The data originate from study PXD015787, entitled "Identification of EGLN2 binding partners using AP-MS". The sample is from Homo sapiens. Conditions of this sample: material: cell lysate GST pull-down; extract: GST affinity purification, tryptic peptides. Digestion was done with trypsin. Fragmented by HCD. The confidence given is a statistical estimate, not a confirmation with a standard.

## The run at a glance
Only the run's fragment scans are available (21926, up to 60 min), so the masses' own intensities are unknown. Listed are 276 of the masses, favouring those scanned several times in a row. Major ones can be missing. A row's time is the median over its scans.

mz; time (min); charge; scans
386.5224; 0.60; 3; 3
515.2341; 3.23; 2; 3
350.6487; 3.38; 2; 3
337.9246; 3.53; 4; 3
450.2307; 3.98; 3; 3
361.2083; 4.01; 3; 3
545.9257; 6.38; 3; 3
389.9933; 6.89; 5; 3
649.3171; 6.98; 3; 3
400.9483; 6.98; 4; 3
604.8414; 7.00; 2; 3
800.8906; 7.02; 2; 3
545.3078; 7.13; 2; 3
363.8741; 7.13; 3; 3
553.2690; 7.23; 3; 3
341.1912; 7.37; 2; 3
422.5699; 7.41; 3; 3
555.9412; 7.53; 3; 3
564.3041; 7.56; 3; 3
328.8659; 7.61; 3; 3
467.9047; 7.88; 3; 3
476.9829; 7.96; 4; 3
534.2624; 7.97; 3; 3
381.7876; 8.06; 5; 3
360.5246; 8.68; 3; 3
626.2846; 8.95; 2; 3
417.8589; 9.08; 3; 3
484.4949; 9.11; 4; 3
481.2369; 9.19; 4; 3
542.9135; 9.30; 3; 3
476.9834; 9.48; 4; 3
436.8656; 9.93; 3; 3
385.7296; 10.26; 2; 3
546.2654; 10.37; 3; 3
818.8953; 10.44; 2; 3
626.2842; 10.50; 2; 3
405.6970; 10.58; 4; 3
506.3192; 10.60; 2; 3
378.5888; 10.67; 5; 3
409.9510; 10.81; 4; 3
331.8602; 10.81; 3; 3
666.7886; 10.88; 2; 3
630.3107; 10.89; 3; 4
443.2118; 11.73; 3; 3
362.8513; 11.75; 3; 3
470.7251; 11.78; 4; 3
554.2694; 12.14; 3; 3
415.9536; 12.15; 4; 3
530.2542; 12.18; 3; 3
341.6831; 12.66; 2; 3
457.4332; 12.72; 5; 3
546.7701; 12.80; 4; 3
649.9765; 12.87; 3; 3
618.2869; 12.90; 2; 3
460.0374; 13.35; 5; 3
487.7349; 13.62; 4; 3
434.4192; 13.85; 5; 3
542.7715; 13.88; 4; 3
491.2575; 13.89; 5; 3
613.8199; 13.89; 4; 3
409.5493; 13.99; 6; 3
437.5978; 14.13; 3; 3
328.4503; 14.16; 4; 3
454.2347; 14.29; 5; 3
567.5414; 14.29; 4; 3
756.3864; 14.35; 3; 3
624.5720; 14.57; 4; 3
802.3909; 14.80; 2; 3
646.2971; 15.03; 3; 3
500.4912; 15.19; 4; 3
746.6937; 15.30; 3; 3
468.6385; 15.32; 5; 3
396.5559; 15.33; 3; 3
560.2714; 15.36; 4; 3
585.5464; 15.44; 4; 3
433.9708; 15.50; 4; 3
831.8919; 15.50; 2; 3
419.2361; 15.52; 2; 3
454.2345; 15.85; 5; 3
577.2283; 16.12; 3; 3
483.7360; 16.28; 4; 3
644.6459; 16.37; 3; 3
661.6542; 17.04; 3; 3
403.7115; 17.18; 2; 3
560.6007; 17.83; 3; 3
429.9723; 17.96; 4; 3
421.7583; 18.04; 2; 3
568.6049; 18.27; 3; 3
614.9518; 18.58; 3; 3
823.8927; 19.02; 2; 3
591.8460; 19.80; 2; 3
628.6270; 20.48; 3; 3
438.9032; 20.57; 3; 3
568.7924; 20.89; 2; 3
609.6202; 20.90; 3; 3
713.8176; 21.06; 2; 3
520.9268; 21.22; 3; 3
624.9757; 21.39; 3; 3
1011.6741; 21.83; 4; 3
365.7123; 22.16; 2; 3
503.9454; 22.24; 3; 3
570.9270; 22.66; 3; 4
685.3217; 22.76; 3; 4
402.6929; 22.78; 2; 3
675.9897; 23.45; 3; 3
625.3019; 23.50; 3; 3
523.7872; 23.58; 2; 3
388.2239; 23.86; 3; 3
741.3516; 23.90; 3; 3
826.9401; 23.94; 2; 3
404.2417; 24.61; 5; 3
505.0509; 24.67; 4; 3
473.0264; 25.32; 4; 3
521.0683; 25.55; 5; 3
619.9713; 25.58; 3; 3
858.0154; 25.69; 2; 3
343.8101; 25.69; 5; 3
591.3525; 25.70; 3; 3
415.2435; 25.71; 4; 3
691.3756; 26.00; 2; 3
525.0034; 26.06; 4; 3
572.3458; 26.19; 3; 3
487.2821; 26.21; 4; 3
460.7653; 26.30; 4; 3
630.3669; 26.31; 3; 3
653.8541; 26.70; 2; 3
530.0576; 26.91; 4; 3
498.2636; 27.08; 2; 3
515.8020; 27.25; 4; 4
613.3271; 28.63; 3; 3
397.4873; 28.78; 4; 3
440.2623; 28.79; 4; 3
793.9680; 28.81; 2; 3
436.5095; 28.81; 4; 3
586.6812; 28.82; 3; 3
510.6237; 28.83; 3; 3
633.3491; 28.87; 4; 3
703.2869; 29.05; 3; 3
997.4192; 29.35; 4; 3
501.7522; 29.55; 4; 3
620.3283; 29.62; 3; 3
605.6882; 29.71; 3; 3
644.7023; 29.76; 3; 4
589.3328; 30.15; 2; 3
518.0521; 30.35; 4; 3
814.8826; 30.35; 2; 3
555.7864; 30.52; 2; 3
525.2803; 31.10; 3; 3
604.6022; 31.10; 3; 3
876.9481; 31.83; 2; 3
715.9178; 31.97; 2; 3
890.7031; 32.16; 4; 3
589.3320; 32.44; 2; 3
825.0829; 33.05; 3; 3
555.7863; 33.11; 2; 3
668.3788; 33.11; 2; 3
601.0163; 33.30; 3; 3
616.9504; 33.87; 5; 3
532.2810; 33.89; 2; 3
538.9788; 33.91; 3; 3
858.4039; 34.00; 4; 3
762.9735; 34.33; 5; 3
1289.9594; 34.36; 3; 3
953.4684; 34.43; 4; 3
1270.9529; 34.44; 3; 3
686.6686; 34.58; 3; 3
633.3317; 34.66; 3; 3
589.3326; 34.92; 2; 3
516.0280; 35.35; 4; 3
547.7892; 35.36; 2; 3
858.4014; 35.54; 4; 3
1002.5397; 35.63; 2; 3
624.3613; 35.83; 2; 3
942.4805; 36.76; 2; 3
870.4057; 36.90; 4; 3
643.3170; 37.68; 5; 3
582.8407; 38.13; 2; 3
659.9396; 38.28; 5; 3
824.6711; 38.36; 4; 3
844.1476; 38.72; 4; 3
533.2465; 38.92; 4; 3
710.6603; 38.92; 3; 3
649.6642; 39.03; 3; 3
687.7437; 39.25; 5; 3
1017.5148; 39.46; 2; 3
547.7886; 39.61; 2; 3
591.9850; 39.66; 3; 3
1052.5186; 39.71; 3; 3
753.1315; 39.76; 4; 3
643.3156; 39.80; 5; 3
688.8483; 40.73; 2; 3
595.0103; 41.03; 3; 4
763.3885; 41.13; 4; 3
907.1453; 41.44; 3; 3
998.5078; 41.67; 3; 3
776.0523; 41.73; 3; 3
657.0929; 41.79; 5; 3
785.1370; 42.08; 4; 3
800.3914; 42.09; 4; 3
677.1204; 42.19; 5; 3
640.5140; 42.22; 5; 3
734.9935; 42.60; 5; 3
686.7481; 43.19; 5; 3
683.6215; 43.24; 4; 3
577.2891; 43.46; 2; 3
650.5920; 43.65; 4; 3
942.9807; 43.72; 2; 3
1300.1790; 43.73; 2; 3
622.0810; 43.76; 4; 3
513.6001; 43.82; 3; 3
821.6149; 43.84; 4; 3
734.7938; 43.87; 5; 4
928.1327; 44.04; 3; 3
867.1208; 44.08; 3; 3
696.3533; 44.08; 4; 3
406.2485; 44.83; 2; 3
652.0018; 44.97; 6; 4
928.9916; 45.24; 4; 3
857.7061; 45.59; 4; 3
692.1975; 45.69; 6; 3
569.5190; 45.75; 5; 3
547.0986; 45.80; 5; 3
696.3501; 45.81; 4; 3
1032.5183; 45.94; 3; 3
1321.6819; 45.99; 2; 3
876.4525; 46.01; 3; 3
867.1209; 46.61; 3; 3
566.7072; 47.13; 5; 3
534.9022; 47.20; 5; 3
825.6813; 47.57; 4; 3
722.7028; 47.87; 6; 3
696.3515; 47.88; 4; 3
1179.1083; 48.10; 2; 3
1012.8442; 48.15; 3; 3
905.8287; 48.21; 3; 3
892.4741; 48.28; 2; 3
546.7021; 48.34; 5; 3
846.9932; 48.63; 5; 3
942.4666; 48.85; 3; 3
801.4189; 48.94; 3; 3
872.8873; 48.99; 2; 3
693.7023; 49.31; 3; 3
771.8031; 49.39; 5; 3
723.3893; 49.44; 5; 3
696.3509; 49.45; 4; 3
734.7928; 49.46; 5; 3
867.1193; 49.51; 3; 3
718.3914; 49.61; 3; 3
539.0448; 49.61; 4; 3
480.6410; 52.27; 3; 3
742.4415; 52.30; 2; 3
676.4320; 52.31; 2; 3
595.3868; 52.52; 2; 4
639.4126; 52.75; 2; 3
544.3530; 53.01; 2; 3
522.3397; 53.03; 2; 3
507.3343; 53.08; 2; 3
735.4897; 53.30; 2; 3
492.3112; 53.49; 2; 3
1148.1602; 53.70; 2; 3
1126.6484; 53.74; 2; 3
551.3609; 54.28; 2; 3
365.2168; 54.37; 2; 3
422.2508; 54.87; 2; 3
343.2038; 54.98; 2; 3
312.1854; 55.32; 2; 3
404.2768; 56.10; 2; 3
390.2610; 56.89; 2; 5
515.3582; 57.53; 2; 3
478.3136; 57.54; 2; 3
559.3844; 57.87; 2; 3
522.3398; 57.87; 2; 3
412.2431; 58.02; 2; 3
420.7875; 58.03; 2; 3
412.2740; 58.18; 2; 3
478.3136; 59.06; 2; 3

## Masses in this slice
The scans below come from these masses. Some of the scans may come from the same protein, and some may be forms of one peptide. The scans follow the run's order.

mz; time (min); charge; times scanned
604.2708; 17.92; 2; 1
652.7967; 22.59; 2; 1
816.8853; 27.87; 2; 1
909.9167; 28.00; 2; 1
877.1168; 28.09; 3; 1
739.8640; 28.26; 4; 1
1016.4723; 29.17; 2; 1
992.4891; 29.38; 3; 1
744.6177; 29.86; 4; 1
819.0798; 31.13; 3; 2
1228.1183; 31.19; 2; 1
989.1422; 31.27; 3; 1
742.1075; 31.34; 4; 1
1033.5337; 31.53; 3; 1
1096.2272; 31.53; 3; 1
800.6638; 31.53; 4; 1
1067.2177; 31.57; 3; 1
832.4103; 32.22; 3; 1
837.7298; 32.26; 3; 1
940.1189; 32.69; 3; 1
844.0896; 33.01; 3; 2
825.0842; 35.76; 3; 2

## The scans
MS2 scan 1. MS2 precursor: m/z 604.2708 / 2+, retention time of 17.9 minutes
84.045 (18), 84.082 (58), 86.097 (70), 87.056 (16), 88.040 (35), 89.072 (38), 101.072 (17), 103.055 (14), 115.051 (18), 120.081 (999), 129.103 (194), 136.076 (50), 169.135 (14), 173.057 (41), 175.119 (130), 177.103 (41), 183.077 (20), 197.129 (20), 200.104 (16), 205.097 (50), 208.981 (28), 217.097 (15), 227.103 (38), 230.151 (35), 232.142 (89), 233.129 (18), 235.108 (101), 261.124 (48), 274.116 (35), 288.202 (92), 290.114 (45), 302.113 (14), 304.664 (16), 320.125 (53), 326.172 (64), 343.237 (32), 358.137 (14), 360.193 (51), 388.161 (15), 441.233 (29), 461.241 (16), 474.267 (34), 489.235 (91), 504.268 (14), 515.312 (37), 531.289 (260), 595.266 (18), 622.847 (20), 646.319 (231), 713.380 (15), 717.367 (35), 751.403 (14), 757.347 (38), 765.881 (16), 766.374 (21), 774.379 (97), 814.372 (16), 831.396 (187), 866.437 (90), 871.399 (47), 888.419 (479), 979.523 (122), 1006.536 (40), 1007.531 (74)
Proposed peptide: DGFGGQDGGELR - 0.99
Peaks accounted for: 84.045 (immonium E-H2O); 86.097 (immonium L/I); 87.056 (int. GG-CO); 88.040 (a1); 101.072 (immonium Q); 115.051 (int. GG); 120.081 (immonium F); 173.057 (b2); 175.119 (y1); 177.103 (int. GF-CO); 205.097 (int. GF); 288.202 (y2); 302.113 (b3-H2O); 320.125 (b3); 358.137 (int. GGQD); 474.267 (y4); 531.289 (y5); 595.266 (precursor-H2O++); 646.319 (y6); 757.347 (y7-NH3); 774.379 (y7); 814.372 (y8-NH3); 831.396 (y8); 871.399 (y9-NH3); 888.419 (y9)

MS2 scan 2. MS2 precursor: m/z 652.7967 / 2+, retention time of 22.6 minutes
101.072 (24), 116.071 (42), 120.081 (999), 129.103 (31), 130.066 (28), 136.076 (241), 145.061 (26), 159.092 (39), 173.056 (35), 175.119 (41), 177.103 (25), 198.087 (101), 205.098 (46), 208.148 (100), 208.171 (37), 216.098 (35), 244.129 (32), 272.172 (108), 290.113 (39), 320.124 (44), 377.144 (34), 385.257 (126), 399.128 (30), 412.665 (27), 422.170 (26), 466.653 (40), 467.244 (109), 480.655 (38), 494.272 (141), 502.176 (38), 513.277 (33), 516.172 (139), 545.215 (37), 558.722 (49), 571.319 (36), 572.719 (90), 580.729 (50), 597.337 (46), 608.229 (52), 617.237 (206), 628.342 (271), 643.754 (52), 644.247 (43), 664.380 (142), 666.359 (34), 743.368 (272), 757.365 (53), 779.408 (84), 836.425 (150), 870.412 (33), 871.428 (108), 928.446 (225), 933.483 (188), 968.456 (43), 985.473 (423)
Against scan 1, the neutral mass is about 97.05 Da heavier. The peaks in common include that scan's b2 and b3. Shifted by that mass: that scan's y1 to 272.172 (y2 here), y2 to 385.257 (y3 here), y4 to 571.319 (y5 here), y5 to 628.342 (y6 here), y6 to 743.368 (y7 here).
Proposed peptide: DGFGGQDGGELRP - 0.99
Peaks accounted for: 101.072 (immonium Q); 116.071 (y1); 120.081 (immonium F); 145.061 (a2); 173.056 (b2); 177.103 (int. GF-CO); 205.098 (int. GF); 272.172 (y2); 320.124 (b3); 377.144 (b4); 385.257 (y3); 571.319 (y5); 628.342 (y6); 743.368 (y7); 871.428 (y8); 928.446 (y9); 985.473 (y10)

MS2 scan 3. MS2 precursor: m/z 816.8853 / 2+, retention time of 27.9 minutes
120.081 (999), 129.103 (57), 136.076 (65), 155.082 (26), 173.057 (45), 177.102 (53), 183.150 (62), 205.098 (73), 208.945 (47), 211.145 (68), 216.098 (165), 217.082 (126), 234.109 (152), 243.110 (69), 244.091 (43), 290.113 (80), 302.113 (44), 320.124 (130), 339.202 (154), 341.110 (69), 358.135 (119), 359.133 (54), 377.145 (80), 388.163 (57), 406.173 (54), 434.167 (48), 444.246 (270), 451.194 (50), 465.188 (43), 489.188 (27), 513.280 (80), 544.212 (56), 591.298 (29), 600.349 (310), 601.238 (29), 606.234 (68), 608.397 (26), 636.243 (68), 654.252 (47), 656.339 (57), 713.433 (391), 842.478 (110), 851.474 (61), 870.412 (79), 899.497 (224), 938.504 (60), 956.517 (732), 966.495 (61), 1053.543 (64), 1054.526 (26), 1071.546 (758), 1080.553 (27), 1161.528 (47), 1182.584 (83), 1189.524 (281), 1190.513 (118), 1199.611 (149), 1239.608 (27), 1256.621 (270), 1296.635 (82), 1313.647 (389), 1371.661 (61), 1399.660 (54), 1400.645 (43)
Compared with scan 2, this peptide measures about 328.18 Da heavier. Shared peaks include that scan's b2, b3 and b4. Shifted by that mass: scan 2's y1 to 444.246 (y4 here), y2 to 600.349 (y5 here), y3 to 713.433 (y6 here), y5 to 899.497 (y8 here), y6 to 956.517 (y9 here).
Proposed peptide: DGFGGQDGGELRPLQS - 0.99
Peaks accounted for: 120.081 (immonium F); 173.057 (b2); 177.102 (int. GF-CO); 183.150 (int. PL-CO); 205.098 (int. GF); 211.145 (int. PL); 216.098 (y2-H2O); 217.082 (y2-NH3); 234.109 (y2); 243.110 (int. GGQ); 302.113 (b3-H2O); 320.124 (b3); 339.202 (int. PLQ); 358.135 (int. GGQD); 359.133 (b4-H2O); 377.145 (b4); 406.173 (a5); 434.167 (b5); 444.246 (y4); 544.212 (b6-H2O); 591.298 (y11-H2O++); 600.349 (y5); 713.433 (y6); 842.478 (y7); 899.497 (y8); 938.504 (y9-H2O); 956.517 (y9); 1053.543 (y10-H2O); 1054.526 (y10-NH3); 1071.546 (y10); 1161.528 (a12); 1182.584 (y11-NH3); 1189.524 (b12); 1199.611 (y11); 1239.608 (y12-NH3); 1256.621 (y12); 1296.635 (y13-NH3); 1313.647 (y13); 1371.661 (a14); 1399.660 (b14)

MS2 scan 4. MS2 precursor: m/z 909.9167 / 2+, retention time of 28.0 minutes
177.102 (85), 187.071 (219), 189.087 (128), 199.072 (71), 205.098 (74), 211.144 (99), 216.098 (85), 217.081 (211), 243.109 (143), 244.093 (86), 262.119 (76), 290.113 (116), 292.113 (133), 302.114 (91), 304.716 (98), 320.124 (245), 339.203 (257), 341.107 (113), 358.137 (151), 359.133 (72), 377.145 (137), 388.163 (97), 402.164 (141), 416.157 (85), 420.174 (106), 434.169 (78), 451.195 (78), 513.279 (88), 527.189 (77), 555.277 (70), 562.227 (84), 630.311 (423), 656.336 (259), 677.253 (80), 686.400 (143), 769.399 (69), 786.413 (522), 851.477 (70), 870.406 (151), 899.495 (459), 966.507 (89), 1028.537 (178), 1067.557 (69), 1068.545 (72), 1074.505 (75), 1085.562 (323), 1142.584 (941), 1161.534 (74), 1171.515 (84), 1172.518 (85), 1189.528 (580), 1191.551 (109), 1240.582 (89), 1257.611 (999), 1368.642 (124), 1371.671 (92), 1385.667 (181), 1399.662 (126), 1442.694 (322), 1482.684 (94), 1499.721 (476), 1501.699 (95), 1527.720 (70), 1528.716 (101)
Against scan 3, this peptide measures about 186.06 Da heavier. Shared peaks include scan 3's b3, b4, b5, b12 and b14. Moved by the same mass: scan 3's y2 to 420.174 (y4 here), y4 to 630.311 (y6 here), y5 to 786.413 (y7 here), y6 to 899.495 (y8 here), y7 to 1028.537 (y9 here).
Proposed peptide: DGFGGQDGGELRPLQSEG - 0.99
Peaks accounted for: 177.102 (int. GF-CO); 187.071 (y2-H2O); 189.087 (int. SE-CO); 199.072 (int. SE-H2O); 205.098 (int. GF); 211.144 (int. PL); 216.098 (int. QS); 217.081 (int. SE); 243.109 (int. GGQ); 244.093 (int. QD); 262.119 (int. GFG); 292.113 (y3); 302.114 (b3-H2O); 320.124 (b3); 339.203 (int. PLQ); 358.137 (int. GGQD); 359.133 (b4-H2O); 377.145 (b4); 402.164 (y4-H2O); 416.157 (b5-H2O); 420.174 (y4); 434.169 (b5); 555.277 (int. PLQSE); 562.227 (b6); 630.311 (y6); 677.253 (b7); 786.413 (y7); 899.495 (y8); 1028.537 (y9); 1067.557 (y10-H2O); 1068.545 (y10-NH3); 1085.562 (y10); 1142.584 (y11); 1161.534 (a12); 1171.515 (b12-H2O); 1172.518 (b12-H2O iso1); 1189.528 (b12); 1240.582 (y12-NH3); 1257.611 (y12); 1368.642 (y13-NH3); 1371.671 (a14); 1385.667 (y13); 1399.662 (b14); 1442.694 (y14); 1482.684 (y15-NH3); 1499.721 (y15); 1527.720 (b15); 1528.716 (b15 iso1)

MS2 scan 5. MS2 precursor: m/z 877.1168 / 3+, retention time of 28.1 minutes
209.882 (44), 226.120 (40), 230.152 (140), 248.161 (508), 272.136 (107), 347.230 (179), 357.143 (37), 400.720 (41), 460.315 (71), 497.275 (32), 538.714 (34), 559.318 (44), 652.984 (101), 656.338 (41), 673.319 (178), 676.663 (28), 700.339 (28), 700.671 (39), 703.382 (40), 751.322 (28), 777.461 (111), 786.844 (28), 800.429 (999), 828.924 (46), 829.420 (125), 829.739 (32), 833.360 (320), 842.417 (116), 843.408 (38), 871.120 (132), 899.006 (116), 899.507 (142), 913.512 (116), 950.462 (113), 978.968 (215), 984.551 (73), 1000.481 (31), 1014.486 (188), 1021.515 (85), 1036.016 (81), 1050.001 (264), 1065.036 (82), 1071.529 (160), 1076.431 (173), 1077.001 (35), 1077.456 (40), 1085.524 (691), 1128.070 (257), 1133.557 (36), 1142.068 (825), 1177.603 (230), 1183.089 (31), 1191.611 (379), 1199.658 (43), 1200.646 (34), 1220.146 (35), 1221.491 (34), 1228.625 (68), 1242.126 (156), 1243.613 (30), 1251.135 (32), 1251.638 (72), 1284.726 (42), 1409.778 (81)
Proposed peptide: RDGFGGQDGGELRPLQSEGAAALVTK - 0.99
Peaks accounted for: 230.152 (y2-H2O); 248.161 (y2); 272.136 (b2); 347.230 (y3); 460.315 (y4); 673.319 (b13++); 777.461 (y15++); 833.360 (b8); 842.417 (b16++); 871.120 (precursor-H2O+++); 899.006 (y18++); 899.507 (y18++ iso1); 950.462 (b18++); 978.968 (b19++); 1014.486 (b20++); 1050.001 (b21++); 1076.431 (b11); 1077.001 (b22-NH3++); 1085.524 (b22++); 1133.557 (b23-NH3++); 1142.068 (b23++); 1183.089 (b24-NH3++); 1191.611 (b24++); 1228.625 (y25-NH3++); 1242.126 (b25++); 1284.726 (y13)

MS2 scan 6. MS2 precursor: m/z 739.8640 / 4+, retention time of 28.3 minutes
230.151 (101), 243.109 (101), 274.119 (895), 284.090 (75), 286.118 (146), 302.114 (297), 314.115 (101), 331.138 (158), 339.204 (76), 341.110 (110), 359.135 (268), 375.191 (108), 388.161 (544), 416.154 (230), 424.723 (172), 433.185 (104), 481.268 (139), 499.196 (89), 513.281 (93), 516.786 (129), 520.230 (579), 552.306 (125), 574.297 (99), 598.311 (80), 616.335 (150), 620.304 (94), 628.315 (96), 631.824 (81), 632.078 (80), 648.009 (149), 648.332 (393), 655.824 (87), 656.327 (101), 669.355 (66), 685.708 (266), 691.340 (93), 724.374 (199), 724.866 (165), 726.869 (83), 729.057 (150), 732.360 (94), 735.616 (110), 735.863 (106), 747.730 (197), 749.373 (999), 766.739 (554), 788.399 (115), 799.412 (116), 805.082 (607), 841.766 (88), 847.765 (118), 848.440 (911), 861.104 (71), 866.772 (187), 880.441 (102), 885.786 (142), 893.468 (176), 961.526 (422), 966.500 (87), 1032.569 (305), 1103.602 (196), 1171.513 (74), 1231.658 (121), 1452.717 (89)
Proposed peptide: D[Dehydrated]GFGGQDGGELRPLQSEGAAALVTKGC[Carbamidomethyl]QR - 0.80
Peaks accounted for: 230.151 (int. TK); 243.109 (int. GGQ); 274.119 (a3); 302.114 (b3); 331.138 (a4); 339.204 (int. PLQ); 359.135 (b4); 375.191 (y6++); 388.161 (a5); 416.154 (b5); 424.723 (y7++); 481.268 (y8++); 516.786 (y9++); 520.230 (y4); 552.306 (y10++); 616.335 (y12++); 648.009 (y18+++); 648.332 (y5); 685.708 (y19+++); 724.374 (y14++); 735.616 (precursor-NH3++++); 735.863 (precursor-NH3++++ iso1); 747.730 (y21+++); 749.373 (y6); 766.739 (y22+++); 788.399 (y15++); 805.082 (y23+++); 847.765 (y24+++); 848.440 (y7); 866.772 (y25+++); 885.786 (y26+++); 893.468 (y17++); 961.526 (y8); 1032.569 (y9); 1103.602 (y10); 1171.513 (b12); 1231.658 (y12)

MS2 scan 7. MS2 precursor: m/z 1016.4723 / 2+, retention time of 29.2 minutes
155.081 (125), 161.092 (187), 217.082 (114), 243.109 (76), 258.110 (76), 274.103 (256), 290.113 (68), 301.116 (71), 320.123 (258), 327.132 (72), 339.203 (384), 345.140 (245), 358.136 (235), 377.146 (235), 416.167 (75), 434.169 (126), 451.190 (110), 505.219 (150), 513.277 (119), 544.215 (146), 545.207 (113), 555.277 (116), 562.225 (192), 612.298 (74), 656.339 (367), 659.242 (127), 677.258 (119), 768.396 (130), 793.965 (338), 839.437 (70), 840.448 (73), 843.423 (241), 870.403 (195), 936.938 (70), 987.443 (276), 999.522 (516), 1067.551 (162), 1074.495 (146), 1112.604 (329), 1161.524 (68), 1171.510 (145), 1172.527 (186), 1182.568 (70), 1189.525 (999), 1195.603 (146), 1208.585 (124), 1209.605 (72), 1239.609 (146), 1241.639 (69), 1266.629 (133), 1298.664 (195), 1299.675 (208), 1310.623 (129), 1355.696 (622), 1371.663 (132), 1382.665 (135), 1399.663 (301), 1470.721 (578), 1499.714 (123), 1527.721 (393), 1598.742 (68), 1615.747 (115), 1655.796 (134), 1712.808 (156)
Against scan 4, the neutral mass is about 213.11 Da heavier. The peaks in common include scan 4's b3, b4, b5, b6, b7, b12, b14 and b15. Moved by the same mass: scan 4's y3 to 505.219 (y6 here), y6 to 843.423 (y9 here), y7 to 999.522 (y10 here), y8 to 1112.604 (y11 here), y9 to 1241.639 (y12 here).
Proposed peptide: DGFGGQDGGELRPLQSEGAAA - 0.99
Peaks accounted for: 161.092 (y2); 217.082 (int. SE); 243.109 (int. GGQ); 258.110 (int. EGA); 274.103 (int. SEG); 301.116 (int. GQD); 320.123 (b3); 327.132 (int. QSE-H2O); 339.203 (int. PLQ); 345.140 (int. QSE); 358.136 (int. GGQD); 377.146 (b4); 434.169 (b5); 505.219 (y6); 544.215 (b6-H2O); 545.207 (b6-NH3); 555.277 (int. PLQSE); 562.225 (b6); 612.298 (int. PLQSEG); 659.242 (b7-H2O); 677.258 (b7); 843.423 (y9); 999.522 (y10); 1112.604 (y11); 1161.524 (a12); 1171.510 (b12-H2O); 1189.525 (b12); 1241.639 (y12); 1298.664 (y13); 1299.675 (y13 iso1); 1355.696 (y14); 1371.663 (a14); 1399.663 (b14); 1470.721 (y15); 1499.714 (a15); 1527.721 (b15); 1655.796 (y17); 1712.808 (y18)

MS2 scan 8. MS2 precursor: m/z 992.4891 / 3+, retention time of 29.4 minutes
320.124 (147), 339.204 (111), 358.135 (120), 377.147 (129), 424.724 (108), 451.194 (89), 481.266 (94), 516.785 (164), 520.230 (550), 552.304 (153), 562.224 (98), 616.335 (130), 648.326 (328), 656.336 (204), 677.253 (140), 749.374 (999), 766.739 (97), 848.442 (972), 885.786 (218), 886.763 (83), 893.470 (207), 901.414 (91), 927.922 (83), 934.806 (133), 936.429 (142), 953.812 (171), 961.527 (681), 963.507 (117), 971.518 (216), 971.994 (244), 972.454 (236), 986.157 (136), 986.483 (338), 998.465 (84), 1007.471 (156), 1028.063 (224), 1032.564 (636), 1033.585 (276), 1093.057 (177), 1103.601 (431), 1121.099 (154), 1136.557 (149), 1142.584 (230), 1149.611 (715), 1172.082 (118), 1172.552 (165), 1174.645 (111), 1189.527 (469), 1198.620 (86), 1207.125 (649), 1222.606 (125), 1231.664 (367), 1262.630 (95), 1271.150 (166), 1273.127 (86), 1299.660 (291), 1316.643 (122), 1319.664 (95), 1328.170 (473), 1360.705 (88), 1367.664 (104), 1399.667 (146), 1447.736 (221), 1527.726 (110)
Proposed peptide: DGFGGQDGGELRPLQSEGAAALVTKGC[Carbamidomethyl]QR picked at isotope +1 - 0.99
Peaks accounted for: 320.124 (b3); 339.204 (int. PLQ); 358.135 (int. GGQD); 377.147 (b4); 424.724 (y7++); 481.266 (y8++); 516.785 (y9++); 520.230 (y4); 552.304 (y10++); 562.224 (b6); 616.335 (y12++); 648.326 (y5); 677.253 (b7); 749.374 (y6); 848.442 (y7); 885.786 (y26+++); 893.470 (y17++); 927.922 (b19-NH3++); 934.806 (y27+++); 936.429 (b19++); 953.812 (y28+++); 961.527 (y8); 971.518 (y18++); 986.157 (precursor-H2O+++); 986.483 (precursor-NH3+++); 998.465 (b21-H2O++); 1007.471 (b21++); 1028.063 (y19++); 1032.564 (y9); 1103.601 (y10); 1121.099 (y21++); 1149.611 (y22++); 1174.645 (y11); 1189.527 (b12); 1207.125 (y23++); 1231.664 (y12); 1262.630 (y24-NH3++); 1271.150 (y24++); 1299.660 (y25++); 1319.664 (y26-NH3++); 1328.170 (y26++); 1360.705 (y13); 1399.667 (b14); 1447.736 (y14); 1527.726 (b15)

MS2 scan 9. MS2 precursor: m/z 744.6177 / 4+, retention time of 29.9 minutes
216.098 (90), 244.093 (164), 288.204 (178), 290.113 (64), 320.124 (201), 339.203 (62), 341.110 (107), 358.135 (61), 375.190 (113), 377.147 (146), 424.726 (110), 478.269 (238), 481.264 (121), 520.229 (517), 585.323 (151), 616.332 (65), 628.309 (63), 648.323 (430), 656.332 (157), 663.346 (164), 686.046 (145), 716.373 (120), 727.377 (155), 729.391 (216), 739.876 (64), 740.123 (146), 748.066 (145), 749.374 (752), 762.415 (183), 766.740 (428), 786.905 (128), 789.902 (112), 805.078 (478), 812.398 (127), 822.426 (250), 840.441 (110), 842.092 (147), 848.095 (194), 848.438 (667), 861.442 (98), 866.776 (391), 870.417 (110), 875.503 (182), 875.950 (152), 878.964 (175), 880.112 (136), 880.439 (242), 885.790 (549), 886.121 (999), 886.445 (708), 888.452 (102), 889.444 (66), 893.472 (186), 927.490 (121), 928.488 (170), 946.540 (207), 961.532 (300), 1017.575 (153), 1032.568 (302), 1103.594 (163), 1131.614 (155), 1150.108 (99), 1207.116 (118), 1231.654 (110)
Proposed peptide: DGFGGQDGGELRPLQSEGAAALVTKGC[Carbamidomethyl]QR picked at isotope +1 - 0.90
Peaks accounted for: 216.098 (int. QS); 244.093 (int. QD); 320.124 (b3); 339.203 (int. PLQ); 358.135 (int. GGQD); 375.190 (y6++); 377.147 (b4); 424.726 (y7++); 481.264 (y8++); 520.229 (y4); 616.332 (y12++); 648.323 (y5); 739.876 (precursor-H2O++++); 740.123 (precursor-NH3++++); 749.374 (y6); 766.740 (y22+++); 805.078 (y23+++); 848.438 (y7); 866.776 (y25+++); 885.790 (y26+++); 886.121 (y26+++ iso1); 893.472 (y17++); 961.532 (y8); 1032.568 (y9); 1103.594 (y10); 1207.116 (y23++); 1231.654 (y12)

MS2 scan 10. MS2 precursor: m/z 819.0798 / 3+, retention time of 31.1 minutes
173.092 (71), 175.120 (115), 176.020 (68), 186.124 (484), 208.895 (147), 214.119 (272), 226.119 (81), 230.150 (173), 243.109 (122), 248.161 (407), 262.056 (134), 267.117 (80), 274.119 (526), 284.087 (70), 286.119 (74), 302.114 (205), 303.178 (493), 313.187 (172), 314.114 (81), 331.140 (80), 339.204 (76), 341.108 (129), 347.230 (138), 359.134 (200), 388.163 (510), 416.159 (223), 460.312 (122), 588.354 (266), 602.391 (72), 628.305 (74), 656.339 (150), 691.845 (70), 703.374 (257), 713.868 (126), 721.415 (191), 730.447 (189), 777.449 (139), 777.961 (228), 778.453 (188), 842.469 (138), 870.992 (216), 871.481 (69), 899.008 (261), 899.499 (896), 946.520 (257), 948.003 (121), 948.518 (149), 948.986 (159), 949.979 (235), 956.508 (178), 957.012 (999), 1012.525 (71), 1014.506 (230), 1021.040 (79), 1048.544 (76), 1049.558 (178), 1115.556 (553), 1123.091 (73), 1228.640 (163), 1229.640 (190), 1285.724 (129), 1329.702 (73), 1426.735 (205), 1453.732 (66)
Relative to scan 5, this peptide measures about 174.11 Da lighter. The peaks in common include scan 5's y2, y3, y4, y15++ and y18++.
Proposed peptide: D[Dehydrated]GFGGQDGGELRPLQSEGAAALVTK - 0.85
Peaks accounted for: 214.119 (int. AAA); 230.150 (y2-H2O); 243.109 (int. GGQ); 248.161 (y2); 274.119 (a3); 302.114 (b3); 331.140 (a4); 339.204 (int. PLQ); 347.230 (y3); 359.134 (b4); 388.163 (a5); 416.159 (b5); 460.312 (y4); 602.391 (y6); 730.447 (y8); 777.449 (y15++); 842.469 (y9-NH3); 899.008 (y18++); 946.520 (y10); 948.003 (y19-NH3++); 956.508 (y19++)

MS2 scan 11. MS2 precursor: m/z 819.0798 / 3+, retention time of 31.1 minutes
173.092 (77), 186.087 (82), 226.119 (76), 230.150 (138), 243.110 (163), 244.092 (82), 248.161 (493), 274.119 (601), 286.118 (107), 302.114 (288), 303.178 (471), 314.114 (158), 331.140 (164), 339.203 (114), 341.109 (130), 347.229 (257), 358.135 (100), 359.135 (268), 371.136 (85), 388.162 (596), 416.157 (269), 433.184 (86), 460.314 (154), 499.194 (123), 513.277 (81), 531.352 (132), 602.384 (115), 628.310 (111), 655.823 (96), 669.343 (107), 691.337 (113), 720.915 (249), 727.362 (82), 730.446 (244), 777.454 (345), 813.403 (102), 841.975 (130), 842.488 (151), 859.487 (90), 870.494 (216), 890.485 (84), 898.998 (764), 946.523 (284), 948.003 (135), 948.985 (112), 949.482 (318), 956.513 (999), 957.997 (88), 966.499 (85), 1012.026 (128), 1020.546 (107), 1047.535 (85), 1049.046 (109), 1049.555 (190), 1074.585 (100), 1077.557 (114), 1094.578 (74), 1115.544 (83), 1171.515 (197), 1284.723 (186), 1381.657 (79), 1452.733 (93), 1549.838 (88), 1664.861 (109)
Same precursor as scan 10 and at about the same time. Recurring here: that scan's y3, y4, y6, y8, y10, y15++, y18++ and y19++.
Proposed peptide: D[Dehydrated]GFGGQDGGELRPLQSEGAAALVTK - 0.85
Peaks accounted for: 186.087 (int. GQ); 230.150 (y2-H2O); 243.110 (int. GGQ); 244.092 (int. QD); 248.161 (y2); 274.119 (a3); 302.114 (b3); 331.140 (a4); 339.203 (int. PLQ); 347.229 (y3); 358.135 (int. GGQD); 359.135 (b4); 388.162 (a5); 416.157 (b5); 460.314 (y4); 531.352 (y5); 602.384 (y6); 691.337 (b14++); 720.915 (y14++); 730.446 (y8); 777.454 (y15++); 813.403 (precursor-NH3+++); 841.975 (y16++); 859.487 (y9); 870.494 (y17++); 890.485 (y18-NH3++); 898.998 (y18++); 946.523 (y10); 948.003 (y19-NH3++); 956.513 (y19++); 1012.026 (y20-NH3++); 1020.546 (y20++); 1049.046 (y21++); 1049.555 (y21++ iso1); 1074.585 (y11); 1077.557 (y22++); 1171.515 (b12); 1284.723 (y13); 1381.657 (b14)

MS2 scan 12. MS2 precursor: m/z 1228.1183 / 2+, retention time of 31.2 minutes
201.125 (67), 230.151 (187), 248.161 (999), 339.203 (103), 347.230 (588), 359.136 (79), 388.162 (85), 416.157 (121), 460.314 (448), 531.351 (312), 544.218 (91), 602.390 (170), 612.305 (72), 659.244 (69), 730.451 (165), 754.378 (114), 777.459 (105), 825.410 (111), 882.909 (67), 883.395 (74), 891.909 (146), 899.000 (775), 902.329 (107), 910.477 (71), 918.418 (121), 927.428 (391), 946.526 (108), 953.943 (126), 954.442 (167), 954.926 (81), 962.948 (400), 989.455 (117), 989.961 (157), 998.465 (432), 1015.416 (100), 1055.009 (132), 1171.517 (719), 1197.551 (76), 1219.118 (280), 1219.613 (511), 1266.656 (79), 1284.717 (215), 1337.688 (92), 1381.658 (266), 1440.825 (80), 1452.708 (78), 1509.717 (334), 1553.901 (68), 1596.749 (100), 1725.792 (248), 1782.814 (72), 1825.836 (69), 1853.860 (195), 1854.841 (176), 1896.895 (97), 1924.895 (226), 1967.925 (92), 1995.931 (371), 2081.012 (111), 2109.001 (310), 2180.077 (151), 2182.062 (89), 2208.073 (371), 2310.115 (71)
Same neutral mass as scan 10, in a different charge state and at about the same time. Shared peaks include that scan's y2, y3, y4, y6, y8, y10, y15++ and y18++.
Proposed peptide: D[Dehydrated]GFGGQDGGELRPLQSEGAAALVTK - 0.75 or DGFGGQD[Dehydrated]GGELRPLQSEGAAALVTK - 0.10
The doubt is over which residue is modified.
Peaks accounted for, assuming the first: 201.125 (int. VT); 230.151 (y2-H2O); 248.161 (y2); 339.203 (int. PLQ); 347.230 (y3); 359.136 (b4); 388.162 (a5); 416.157 (b5); 460.314 (y4); 531.351 (y5); 544.218 (b6); 602.390 (y6); 612.305 (int. PLQSEG); 659.244 (b7); 730.451 (y8); 777.459 (y15++); 882.909 (b18-H2O++); 883.395 (b18-NH3++); 891.909 (b18++); 899.000 (y18++); 902.329 (b10); 918.418 (b19-H2O++); 927.428 (b19++); 946.526 (y10); 953.943 (b20-H2O++); 954.442 (b20-NH3++); 962.948 (b20++); 989.455 (b21-H2O++); 989.961 (b21-NH3++); 998.465 (b21++); 1015.416 (b11); 1055.009 (b22++); 1171.517 (b12); 1219.118 (precursor-H2O++); 1219.613 (precursor-NH3++); 1284.717 (y13); 1381.658 (b14); 1440.825 (y14); 1509.717 (b15); 1553.901 (y15); 1596.749 (b16); 1725.792 (b17); 1782.814 (b18); 1853.860 (b19); 1896.895 (a20); 1924.895 (b20); 1967.925 (a21); 1995.931 (b21); 2081.012 (a22); 2109.001 (b22); 2180.077 (a23); 2208.073 (b23)

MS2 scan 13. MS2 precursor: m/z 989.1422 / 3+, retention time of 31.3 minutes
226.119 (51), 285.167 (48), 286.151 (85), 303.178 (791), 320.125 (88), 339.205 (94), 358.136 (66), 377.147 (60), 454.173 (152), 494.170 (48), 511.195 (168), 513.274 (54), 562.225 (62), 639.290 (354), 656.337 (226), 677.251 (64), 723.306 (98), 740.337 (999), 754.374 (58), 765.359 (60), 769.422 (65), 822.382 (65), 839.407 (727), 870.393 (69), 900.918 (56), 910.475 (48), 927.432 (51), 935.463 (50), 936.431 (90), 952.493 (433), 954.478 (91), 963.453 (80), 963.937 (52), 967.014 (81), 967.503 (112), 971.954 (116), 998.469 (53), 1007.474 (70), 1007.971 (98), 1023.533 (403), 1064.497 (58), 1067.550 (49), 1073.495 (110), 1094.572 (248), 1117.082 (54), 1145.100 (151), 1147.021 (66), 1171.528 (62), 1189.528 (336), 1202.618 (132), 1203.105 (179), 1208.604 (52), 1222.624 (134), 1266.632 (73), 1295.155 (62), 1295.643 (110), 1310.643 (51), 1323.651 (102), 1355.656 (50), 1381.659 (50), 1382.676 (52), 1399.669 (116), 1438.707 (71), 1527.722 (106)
Relative to scan 7, this peptide measures about 933.47 Da heavier. Recurring here: scan 7's b3, b4, b6, b7, b12, b14 and b15. Shifted by that mass: scan 7's y2 to 1094.572 (y10 here), y6 to 1438.707 (y14 here).
Proposed peptide: DGFGGQDGGELRPLQSEGAAALVTKGC[Trioxidation]QR - 0.90
Peaks accounted for: 285.167 (y2-H2O); 286.151 (y2-NH3); 303.178 (y2); 320.125 (b3); 339.205 (int. PLQ); 358.136 (int. GGQD); 377.147 (b4); 454.173 (y3); 494.170 (y4-NH3); 511.195 (y4); 562.225 (b6); 639.290 (y5); 677.251 (b7); 723.306 (y6-NH3); 740.337 (y6); 822.382 (y7-NH3); 839.407 (y7); 900.918 (b18++); 927.432 (b19-H2O++); 935.463 (y8-NH3); 936.431 (b19++); 952.493 (y8); 967.014 (y18++); 971.954 (b20++); 998.469 (b21-H2O++); 1007.474 (b21++); 1007.971 (b21++ iso1); 1023.533 (y9); 1094.572 (y10); 1145.100 (y22++); 1171.528 (b12-H2O); 1189.528 (b12); 1202.618 (y23++); 1222.624 (y12); 1266.632 (y24++); 1295.155 (y25++); 1323.651 (y26++); 1381.659 (b14-H2O); 1399.669 (b14); 1438.707 (y14); 1527.722 (b15)

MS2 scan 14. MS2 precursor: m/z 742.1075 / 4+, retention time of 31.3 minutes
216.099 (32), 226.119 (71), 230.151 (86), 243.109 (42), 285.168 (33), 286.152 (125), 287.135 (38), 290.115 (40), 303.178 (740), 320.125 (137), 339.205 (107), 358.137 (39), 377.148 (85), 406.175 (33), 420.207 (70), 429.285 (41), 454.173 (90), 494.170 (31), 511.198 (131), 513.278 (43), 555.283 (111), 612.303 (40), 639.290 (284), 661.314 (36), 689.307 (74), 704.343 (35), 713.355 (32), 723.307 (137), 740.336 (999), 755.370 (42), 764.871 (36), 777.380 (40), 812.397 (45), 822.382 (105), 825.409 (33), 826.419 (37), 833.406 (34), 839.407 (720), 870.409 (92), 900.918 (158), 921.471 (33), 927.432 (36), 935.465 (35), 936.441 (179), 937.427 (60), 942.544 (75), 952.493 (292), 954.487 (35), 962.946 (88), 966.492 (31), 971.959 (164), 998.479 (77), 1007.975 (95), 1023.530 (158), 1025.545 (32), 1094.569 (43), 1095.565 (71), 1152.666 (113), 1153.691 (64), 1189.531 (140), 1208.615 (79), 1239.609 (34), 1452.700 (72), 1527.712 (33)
The same neutral mass as scan 13, at another charge and at about the same time. Recurring here: scan 13's y3, y4, y5, y6, y7, y8, y9 and y10.
Proposed peptide: DGFGGQDGGELRPLQSEGAAALVTKGC[Trioxidation]QR - 0.85
Peaks accounted for: 216.099 (int. QS); 230.151 (int. TK); 243.109 (int. GGQ); 285.168 (y2-H2O); 286.152 (y2-NH3); 303.178 (y2); 320.125 (b3); 339.205 (int. PLQ); 358.137 (int. GGQD); 377.148 (b4); 420.207 (y7++); 454.173 (y3); 494.170 (y4-NH3); 511.198 (y4); 555.283 (int. PLQSE); 612.303 (int. PLQSEG); 639.290 (y5); 713.355 (y28++++); 723.307 (y6-NH3); 740.336 (y6); 822.382 (y7-NH3); 839.407 (y7); 900.918 (b18++); 927.432 (b19-H2O++); 935.465 (y8-NH3); 936.441 (b19++); 952.493 (y8); 962.946 (b20-H2O++); 971.959 (b20++); 1023.530 (y9); 1094.569 (y10); 1189.531 (b12); 1527.712 (b15)

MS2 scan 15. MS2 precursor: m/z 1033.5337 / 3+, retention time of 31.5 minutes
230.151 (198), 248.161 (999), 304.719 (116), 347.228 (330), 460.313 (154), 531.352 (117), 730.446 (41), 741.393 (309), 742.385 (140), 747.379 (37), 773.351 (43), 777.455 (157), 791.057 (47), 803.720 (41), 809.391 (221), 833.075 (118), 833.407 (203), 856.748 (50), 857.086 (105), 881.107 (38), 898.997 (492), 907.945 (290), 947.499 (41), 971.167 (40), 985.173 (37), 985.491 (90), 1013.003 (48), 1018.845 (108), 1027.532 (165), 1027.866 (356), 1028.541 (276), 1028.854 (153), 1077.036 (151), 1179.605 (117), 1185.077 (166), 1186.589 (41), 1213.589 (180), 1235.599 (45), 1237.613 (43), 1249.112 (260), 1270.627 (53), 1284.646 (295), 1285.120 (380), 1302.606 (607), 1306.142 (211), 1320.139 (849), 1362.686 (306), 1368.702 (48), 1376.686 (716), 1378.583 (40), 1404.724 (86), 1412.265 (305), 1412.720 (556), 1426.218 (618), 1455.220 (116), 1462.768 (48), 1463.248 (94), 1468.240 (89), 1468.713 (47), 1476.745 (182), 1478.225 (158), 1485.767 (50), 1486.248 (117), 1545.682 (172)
Against scan 5, the neutral mass is about 469.25 Da heavier. The peaks in common include scan 5's y2, y3, y4, y15++ and y18++. Moved by the same mass, divided by the ion's charge: scan 5's b2 to 741.393 (b7 here), b8 to 1302.606 (b13 here), b11 to 1545.682 (b16 here), b13++ to 907.945 (b18++ here), b16++ to 1077.036 (b21++ here).
Proposed peptide: TASPLRDGFGGQDGGELRPLQSEGAAALVTK - 0.90
Peaks accounted for: 230.151 (y2-H2O); 248.161 (y2); 347.228 (y3); 460.313 (y4); 531.352 (y5); 730.446 (y8); 741.393 (b7); 773.351 (b16++); 777.455 (y15++); 898.997 (y18++); 907.945 (b18++); 947.499 (y19-H2O++); 1013.003 (b20++); 1027.532 (precursor-H2O+++); 1027.866 (precursor-NH3+++); 1077.036 (b21++); 1179.605 (y24++); 1185.077 (b23++); 1213.589 (b24++); 1249.112 (b25++); 1302.606 (b13); 1320.139 (b27++); 1376.686 (b28++); 1426.218 (b29++); 1468.240 (b30-NH3++); 1476.745 (b30++); 1545.682 (b16)

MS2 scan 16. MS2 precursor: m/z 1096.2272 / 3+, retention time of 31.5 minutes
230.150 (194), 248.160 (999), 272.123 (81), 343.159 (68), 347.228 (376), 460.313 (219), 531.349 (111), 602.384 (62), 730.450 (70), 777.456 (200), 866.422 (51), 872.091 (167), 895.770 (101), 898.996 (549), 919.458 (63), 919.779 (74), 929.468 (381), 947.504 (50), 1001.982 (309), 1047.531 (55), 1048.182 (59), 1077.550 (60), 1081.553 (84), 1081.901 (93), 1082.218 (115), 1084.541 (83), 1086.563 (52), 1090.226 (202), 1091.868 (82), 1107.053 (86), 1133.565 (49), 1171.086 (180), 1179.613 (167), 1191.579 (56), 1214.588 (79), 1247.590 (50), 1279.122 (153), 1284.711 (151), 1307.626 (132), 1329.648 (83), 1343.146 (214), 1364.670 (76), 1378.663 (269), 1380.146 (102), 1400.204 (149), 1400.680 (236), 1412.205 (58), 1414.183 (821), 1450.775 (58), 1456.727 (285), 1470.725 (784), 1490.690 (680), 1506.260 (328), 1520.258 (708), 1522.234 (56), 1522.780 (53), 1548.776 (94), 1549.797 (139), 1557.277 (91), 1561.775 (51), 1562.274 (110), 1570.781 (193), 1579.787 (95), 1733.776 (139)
Relative to scan 15, this peptide measures about 188.08 Da heavier. Shared peaks include scan 15's y2, y3, y4, y5, y8, y15++, y18++ and y24++. Shifted by that mass, divided by the ion's charge: scan 15's b7 to 929.468 (b9 here), b13 to 1490.690 (b15 here), b16 to 1733.776 (b18 here), b18++ to 1001.982 (b20++ here), b20++ to 1107.053 (b22++ here).
Proposed peptide: STTASPLRDGFGGQDGGELRPLQSEGAAALVTK - 0.99
Peaks accounted for: 230.150 (y2-H2O); 248.160 (y2); 272.123 (b3-H2O); 343.159 (b4-H2O); 347.228 (y3); 460.313 (y4); 531.349 (y5); 602.384 (y6); 730.450 (y8); 777.456 (y15++); 898.996 (y18++); 929.468 (b9); 947.504 (y19-H2O++); 1001.982 (b20++); 1090.226 (precursor-H2O+++); 1107.053 (b22++); 1133.565 (b11); 1171.086 (b23++); 1179.613 (y24++); 1214.588 (b24++); 1247.590 (b13); 1279.122 (b25++); 1284.711 (y13); 1307.626 (b26++); 1343.146 (b27++); 1378.663 (b28++); 1414.183 (b29++); 1470.725 (b30++); 1490.690 (b15); 1520.258 (b31++); 1549.797 (y31++); 1561.775 (b32-H2O++); 1562.274 (b32-NH3++); 1570.781 (b32++); 1733.776 (b18)

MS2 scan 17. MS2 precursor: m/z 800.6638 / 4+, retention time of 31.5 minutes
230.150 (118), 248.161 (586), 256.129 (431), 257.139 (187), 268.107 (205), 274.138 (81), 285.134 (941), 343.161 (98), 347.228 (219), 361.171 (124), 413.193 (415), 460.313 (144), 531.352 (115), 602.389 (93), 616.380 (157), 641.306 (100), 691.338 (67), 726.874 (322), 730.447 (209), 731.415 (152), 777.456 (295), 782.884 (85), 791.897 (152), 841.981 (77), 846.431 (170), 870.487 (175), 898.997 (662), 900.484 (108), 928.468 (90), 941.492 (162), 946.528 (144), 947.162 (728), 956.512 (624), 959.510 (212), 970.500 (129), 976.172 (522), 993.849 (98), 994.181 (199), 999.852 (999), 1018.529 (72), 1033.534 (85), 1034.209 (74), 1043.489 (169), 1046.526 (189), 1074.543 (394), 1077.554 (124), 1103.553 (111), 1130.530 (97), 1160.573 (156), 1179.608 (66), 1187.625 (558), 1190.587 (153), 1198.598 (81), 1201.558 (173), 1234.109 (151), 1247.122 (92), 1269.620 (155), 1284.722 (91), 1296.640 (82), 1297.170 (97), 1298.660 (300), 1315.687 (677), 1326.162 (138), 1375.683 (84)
Against scan 16, the neutral mass is about 87.03 Da lighter. The peaks in common include that scan's y4, y5, y6, y8, y13, y15++, y18++ and y24++. Shifted by that mass: that scan's b11 to 1046.526 (b10 here), b13 to 1160.573 (b12 here).
Proposed peptide: TTASPLRDGFGGQDGGELRPLQSEGAAALVTK - 0.99
Peaks accounted for: 230.150 (y2-H2O); 248.161 (y2); 256.129 (b3-H2O); 274.138 (b3); 343.161 (b4-H2O); 347.228 (y3); 361.171 (b4); 460.313 (y4); 531.352 (y5); 602.389 (y6); 730.447 (y8); 777.456 (y15++); 841.981 (y16++); 870.487 (y17++); 898.997 (y18++); 946.528 (y10); 947.162 (y28+++); 956.512 (y19++); 976.172 (y29+++); 999.852 (y30+++); 1018.529 (a10); 1033.534 (y31+++); 1046.526 (b10); 1077.554 (y22++); 1103.553 (b11); 1160.573 (b12); 1179.608 (y24++); 1284.722 (y13)

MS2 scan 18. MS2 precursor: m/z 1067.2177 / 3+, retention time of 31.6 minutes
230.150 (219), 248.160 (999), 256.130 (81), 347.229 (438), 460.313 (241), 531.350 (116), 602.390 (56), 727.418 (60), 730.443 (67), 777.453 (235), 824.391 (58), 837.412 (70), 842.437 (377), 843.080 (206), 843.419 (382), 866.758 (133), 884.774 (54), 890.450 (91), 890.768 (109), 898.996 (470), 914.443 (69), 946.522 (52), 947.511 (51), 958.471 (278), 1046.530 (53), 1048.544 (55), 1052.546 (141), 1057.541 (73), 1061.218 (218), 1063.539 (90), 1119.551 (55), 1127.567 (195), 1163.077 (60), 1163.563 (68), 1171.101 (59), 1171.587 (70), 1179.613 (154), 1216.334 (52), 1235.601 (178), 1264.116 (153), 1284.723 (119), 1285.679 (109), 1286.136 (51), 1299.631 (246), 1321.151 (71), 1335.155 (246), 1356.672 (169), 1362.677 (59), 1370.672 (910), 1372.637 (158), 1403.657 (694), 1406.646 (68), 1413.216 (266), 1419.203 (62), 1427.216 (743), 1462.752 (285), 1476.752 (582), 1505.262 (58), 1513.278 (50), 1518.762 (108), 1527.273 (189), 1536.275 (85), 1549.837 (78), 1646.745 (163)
Same neutral mass as scan 17, at another charge and at about the same time. Shared peaks include scan 17's y5, y6, y8, y10, y13, y15++, y18++ and y24++.
Proposed peptide: TTASPLRDGFGGQDGGELRPLQSEGAAALVTK - 0.99
Peaks accounted for: 230.150 (y2-H2O); 248.160 (y2); 256.130 (b3-H2O); 347.229 (y3); 460.313 (y4); 531.350 (y5); 602.390 (y6); 727.418 (b7); 730.443 (y8); 777.453 (y15++); 842.437 (b8); 898.996 (y18++); 946.522 (y10); 947.511 (y19-H2O++); 958.471 (b19++); 1046.530 (b10); 1057.541 (y11-NH3); 1061.218 (precursor-H2O+++); 1063.539 (b21++); 1127.567 (b22++); 1179.613 (y24++); 1235.601 (b24++); 1264.116 (b25++); 1284.723 (y13); 1299.631 (b26++); 1335.155 (b27++); 1370.672 (b28++); 1403.657 (b14); 1427.216 (b29++); 1476.752 (b30++); 1518.762 (b31-NH3++); 1527.273 (b31++); 1646.745 (b17)

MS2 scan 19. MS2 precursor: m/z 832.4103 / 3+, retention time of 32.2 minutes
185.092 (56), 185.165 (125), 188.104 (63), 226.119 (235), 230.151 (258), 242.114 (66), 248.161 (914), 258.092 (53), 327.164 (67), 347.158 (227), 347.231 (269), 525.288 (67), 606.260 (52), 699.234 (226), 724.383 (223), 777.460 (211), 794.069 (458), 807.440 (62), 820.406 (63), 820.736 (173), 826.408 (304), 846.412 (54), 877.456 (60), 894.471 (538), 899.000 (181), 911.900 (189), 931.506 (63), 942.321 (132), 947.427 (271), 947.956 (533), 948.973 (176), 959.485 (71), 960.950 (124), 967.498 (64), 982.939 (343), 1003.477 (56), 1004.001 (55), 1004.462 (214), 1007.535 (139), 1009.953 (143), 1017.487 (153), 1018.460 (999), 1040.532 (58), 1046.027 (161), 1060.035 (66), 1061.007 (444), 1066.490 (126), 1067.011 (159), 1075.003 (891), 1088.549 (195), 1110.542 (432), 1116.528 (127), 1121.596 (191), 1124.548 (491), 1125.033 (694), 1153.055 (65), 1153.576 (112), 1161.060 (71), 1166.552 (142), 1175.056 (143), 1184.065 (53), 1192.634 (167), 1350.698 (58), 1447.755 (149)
Compared with scan 10, the neutral mass is about 39.99 Da heavier. Recurring here: scan 10's y2, y3, y15++ and y18++.
Proposed peptide: DGFGGQDGGELRPLQSEGAAALVTK, carrying a sodium ion in place of a proton (+21.982 Da) at an undetermined site - 0.90
Peaks accounted for: 230.151 (y2-H2O); 248.161 (y2); 347.231 (y3); 606.260 (b12++); 699.234 (b7); 777.460 (y15++); 794.069 (y24+++); 826.408 (precursor-H2O+++); 899.000 (y18++); 911.900 (b18++); 942.321 (b10); 947.427 (b19++); 967.498 (y19++); 982.939 (b20++); 1009.953 (b21-NH3++); 1018.460 (b21++); 1060.035 (y21++); 1066.490 (b22-NH3++); 1075.003 (b22++); 1088.549 (y22++); 1124.548 (b23++); 1153.576 (y23-NH3++); 1166.552 (b24-NH3++); 1175.056 (b24++)

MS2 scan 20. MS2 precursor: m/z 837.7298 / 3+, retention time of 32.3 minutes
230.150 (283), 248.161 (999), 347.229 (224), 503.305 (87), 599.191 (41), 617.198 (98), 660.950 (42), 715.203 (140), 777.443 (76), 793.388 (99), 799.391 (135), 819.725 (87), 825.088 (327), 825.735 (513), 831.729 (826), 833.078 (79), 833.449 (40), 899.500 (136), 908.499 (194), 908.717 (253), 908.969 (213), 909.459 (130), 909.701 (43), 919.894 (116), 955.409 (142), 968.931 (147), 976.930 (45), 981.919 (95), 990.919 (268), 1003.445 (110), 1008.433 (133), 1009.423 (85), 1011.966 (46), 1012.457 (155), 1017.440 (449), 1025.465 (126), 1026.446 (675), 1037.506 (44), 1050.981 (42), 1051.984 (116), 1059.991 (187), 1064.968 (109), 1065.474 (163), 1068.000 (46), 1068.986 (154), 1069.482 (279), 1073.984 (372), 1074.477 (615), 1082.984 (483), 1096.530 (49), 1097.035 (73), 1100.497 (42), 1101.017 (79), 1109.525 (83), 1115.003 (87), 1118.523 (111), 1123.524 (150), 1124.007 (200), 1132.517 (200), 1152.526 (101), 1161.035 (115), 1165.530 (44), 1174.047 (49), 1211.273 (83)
Proposed peptide: DGFGGQDGGELRPLQSEGAAALVTK with a calcium ion in place of two protons (+37.947 Da) (unlocalised) - 0.40
Peaks accounted for: 230.150 (y2-H2O); 248.161 (y2); 347.229 (y3); 715.203 (b7); 777.443 (y15++); 799.391 (y24+++); 831.729 (precursor-H2O+++); 833.449 (y16-NH3++); 919.894 (b18++); 955.409 (b19++); 981.919 (b20-H2O++); 990.919 (b20++); 1017.440 (b21-H2O++); 1026.446 (b21++); 1073.984 (b22-H2O++); 1074.477 (b22-NH3++); 1082.984 (b22++); 1096.530 (y22++); 1097.035 (y22++ iso1); 1123.524 (b23-H2O++); 1124.007 (b23-NH3++); 1132.517 (b23++); 1174.047 (b24-H2O++)

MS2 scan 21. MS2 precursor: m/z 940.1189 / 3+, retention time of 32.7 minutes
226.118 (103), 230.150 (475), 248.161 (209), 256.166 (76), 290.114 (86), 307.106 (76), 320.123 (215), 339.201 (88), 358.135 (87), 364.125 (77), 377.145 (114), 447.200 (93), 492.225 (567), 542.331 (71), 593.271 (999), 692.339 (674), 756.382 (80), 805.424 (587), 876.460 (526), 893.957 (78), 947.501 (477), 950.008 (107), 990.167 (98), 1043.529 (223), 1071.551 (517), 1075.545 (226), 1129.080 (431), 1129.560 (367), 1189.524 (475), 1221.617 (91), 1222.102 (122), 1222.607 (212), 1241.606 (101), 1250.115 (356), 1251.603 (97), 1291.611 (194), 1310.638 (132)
Relative to scan 7, the neutral mass is about 786.40 Da heavier. Recurring here: scan 7's b3, b4 and b12. Moved by the same mass: scan 7's y2 to 947.501 (y9 here).
Proposed peptide: DGFGGQDGGELRPLQSEGAAALVTKGC[Carbamidomethyl]Q - 0.99
Peaks accounted for: 230.150 (int. TK); 256.166 (int. AAL); 307.106 (y2); 320.123 (b3); 339.201 (int. PLQ); 358.135 (int. GGQD); 364.125 (y3); 377.145 (b4); 447.200 (int. TKGC[Carbamidomethyl]); 492.225 (y4); 593.271 (y5); 692.339 (y6); 805.424 (y7); 876.460 (y8); 947.501 (y9); 950.008 (y18++); 1071.551 (y21++); 1075.545 (y11); 1129.080 (y22++); 1189.524 (b12); 1221.617 (y24++); 1241.606 (y25-NH3++); 1250.115 (y25++)

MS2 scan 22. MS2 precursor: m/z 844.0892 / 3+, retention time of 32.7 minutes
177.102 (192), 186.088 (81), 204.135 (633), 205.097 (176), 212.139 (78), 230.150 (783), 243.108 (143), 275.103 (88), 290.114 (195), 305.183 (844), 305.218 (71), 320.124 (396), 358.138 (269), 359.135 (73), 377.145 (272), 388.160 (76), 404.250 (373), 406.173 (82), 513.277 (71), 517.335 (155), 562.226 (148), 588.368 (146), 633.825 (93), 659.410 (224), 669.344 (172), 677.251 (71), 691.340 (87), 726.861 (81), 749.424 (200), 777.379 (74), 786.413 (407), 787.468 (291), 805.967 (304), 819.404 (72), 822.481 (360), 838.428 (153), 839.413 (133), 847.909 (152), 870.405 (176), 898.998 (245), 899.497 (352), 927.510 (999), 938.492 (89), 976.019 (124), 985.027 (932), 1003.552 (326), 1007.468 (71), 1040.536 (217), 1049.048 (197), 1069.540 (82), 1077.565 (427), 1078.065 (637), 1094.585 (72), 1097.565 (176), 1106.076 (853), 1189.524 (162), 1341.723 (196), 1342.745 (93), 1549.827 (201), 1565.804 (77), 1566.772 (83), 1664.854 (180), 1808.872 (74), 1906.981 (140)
Proposed peptide: not identified

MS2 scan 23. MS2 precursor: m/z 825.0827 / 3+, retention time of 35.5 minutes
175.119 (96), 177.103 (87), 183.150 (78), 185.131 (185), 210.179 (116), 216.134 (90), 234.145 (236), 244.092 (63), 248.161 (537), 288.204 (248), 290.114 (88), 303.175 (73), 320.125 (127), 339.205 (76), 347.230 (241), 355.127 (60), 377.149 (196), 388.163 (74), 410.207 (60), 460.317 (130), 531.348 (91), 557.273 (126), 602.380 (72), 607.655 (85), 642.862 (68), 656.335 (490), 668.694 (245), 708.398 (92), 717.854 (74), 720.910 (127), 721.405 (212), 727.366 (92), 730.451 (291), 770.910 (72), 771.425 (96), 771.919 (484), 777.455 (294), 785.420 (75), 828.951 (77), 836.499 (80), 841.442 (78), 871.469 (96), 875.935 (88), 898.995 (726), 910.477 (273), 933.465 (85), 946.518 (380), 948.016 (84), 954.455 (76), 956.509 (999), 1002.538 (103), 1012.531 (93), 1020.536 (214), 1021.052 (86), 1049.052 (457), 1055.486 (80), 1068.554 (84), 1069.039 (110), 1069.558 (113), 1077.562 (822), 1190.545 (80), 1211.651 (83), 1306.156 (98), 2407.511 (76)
Against scan 10, the neutral mass is about 18.01 Da heavier. Shared peaks include scan 10's y3, y4, y6, y8, y10, y15++, y18++ and y19++. Moved by the same mass: that scan's b3 to 320.125, b4 to 377.149.
Proposed peptide: DGFGGQDGGELRPLQSEGAAALVTK - 0.99
Peaks accounted for: 244.092 (int. QD); 248.161 (y2); 320.125 (b3); 339.205 (int. PLQ); 347.230 (y3); 377.149 (b4); 460.317 (y4); 531.348 (y5); 602.380 (y6); 642.862 (y13++); 720.910 (y14++); 730.451 (y8); 777.455 (y15++); 898.995 (y18++); 946.518 (y10); 956.509 (y19++); 1020.536 (y20++); 1049.052 (y21++); 1055.486 (b22-NH3++); 1068.554 (y22-H2O++); 1069.039 (y22-NH3++); 1077.562 (y22++)

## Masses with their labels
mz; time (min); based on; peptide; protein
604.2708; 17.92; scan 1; DGFGGQDGGELR; EGLN2
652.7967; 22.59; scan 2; DGFGGQDGGELRP; EGLN2
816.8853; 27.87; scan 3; DGFGGQDGGELRPLQS; EGLN2
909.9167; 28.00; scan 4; DGFGGQDGGELRPLQSEG; EGLN2
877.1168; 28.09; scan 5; RDGFGGQDGGELRPLQSEGAAALVTK; EGLN2
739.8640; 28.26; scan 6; D[Dehydrated]GFGGQDGGELRPLQSEGAAALVTKGC[Carbamidomethyl]QR (uncertain); EGLN2, if the peptide is right
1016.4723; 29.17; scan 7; DGFGGQDGGELRPLQSEGAAA; EGLN2
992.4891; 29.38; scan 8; DGFGGQDGGELRPLQSEGAAALVTKGC[Carbamidomethyl]QR picked at isotope +1; EGLN2
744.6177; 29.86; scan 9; DGFGGQDGGELRPLQSEGAAALVTKGC[Carbamidomethyl]QR picked at isotope +1; EGLN2
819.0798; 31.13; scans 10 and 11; D[Dehydrated]GFGGQDGGELRPLQSEGAAALVTK; EGLN2
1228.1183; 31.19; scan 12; D[Dehydrated]GFGGQDGGELRPLQSEGAAALVTK (site uncertain); EGLN2
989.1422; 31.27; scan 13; DGFGGQDGGELRPLQSEGAAALVTKGC[Trioxidation]QR; EGLN2
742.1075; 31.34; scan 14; DGFGGQDGGELRPLQSEGAAALVTKGC[Trioxidation]QR; EGLN2
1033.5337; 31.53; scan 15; TASPLRDGFGGQDGGELRPLQSEGAAALVTK; EGLN2
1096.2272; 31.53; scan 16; STTASPLRDGFGGQDGGELRPLQSEGAAALVTK; EGLN2
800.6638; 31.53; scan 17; TTASPLRDGFGGQDGGELRPLQSEGAAALVTK; EGLN2
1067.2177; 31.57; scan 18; TTASPLRDGFGGQDGGELRPLQSEGAAALVTK; EGLN2
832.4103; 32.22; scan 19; DGFGGQDGGELRPLQSEGAAALVTK and a sodium ion in place of a proton (+21.982 Da), position not fixed by the fragments; EGLN2
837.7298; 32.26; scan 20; DGFGGQDGGELRPLQSEGAAALVTK + a calcium ion in place of two protons (+37.947 Da) (site open) (only a guess); EGLN2, if the peptide is right
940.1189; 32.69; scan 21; DGFGGQDGGELRPLQSEGAAALVTKGC[Carbamidomethyl]Q; EGLN2
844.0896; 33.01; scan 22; no label; -
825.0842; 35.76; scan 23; DGFGGQDGGELRPLQSEGAAALVTK; EGLN2

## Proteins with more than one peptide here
- Scans 1, 2, 3, 4, 5, 7, 8, 9, 10, 11, 12, 13, 14, 15, 16, 17, 18, 19, 21 and 23: 12 peptides of Prolyl hydroxylase EGLN2 (EGLN2, Q96KS0). These scans cover residues 70-106 of its 407 residues. Scans 6 and 20 may belong here too.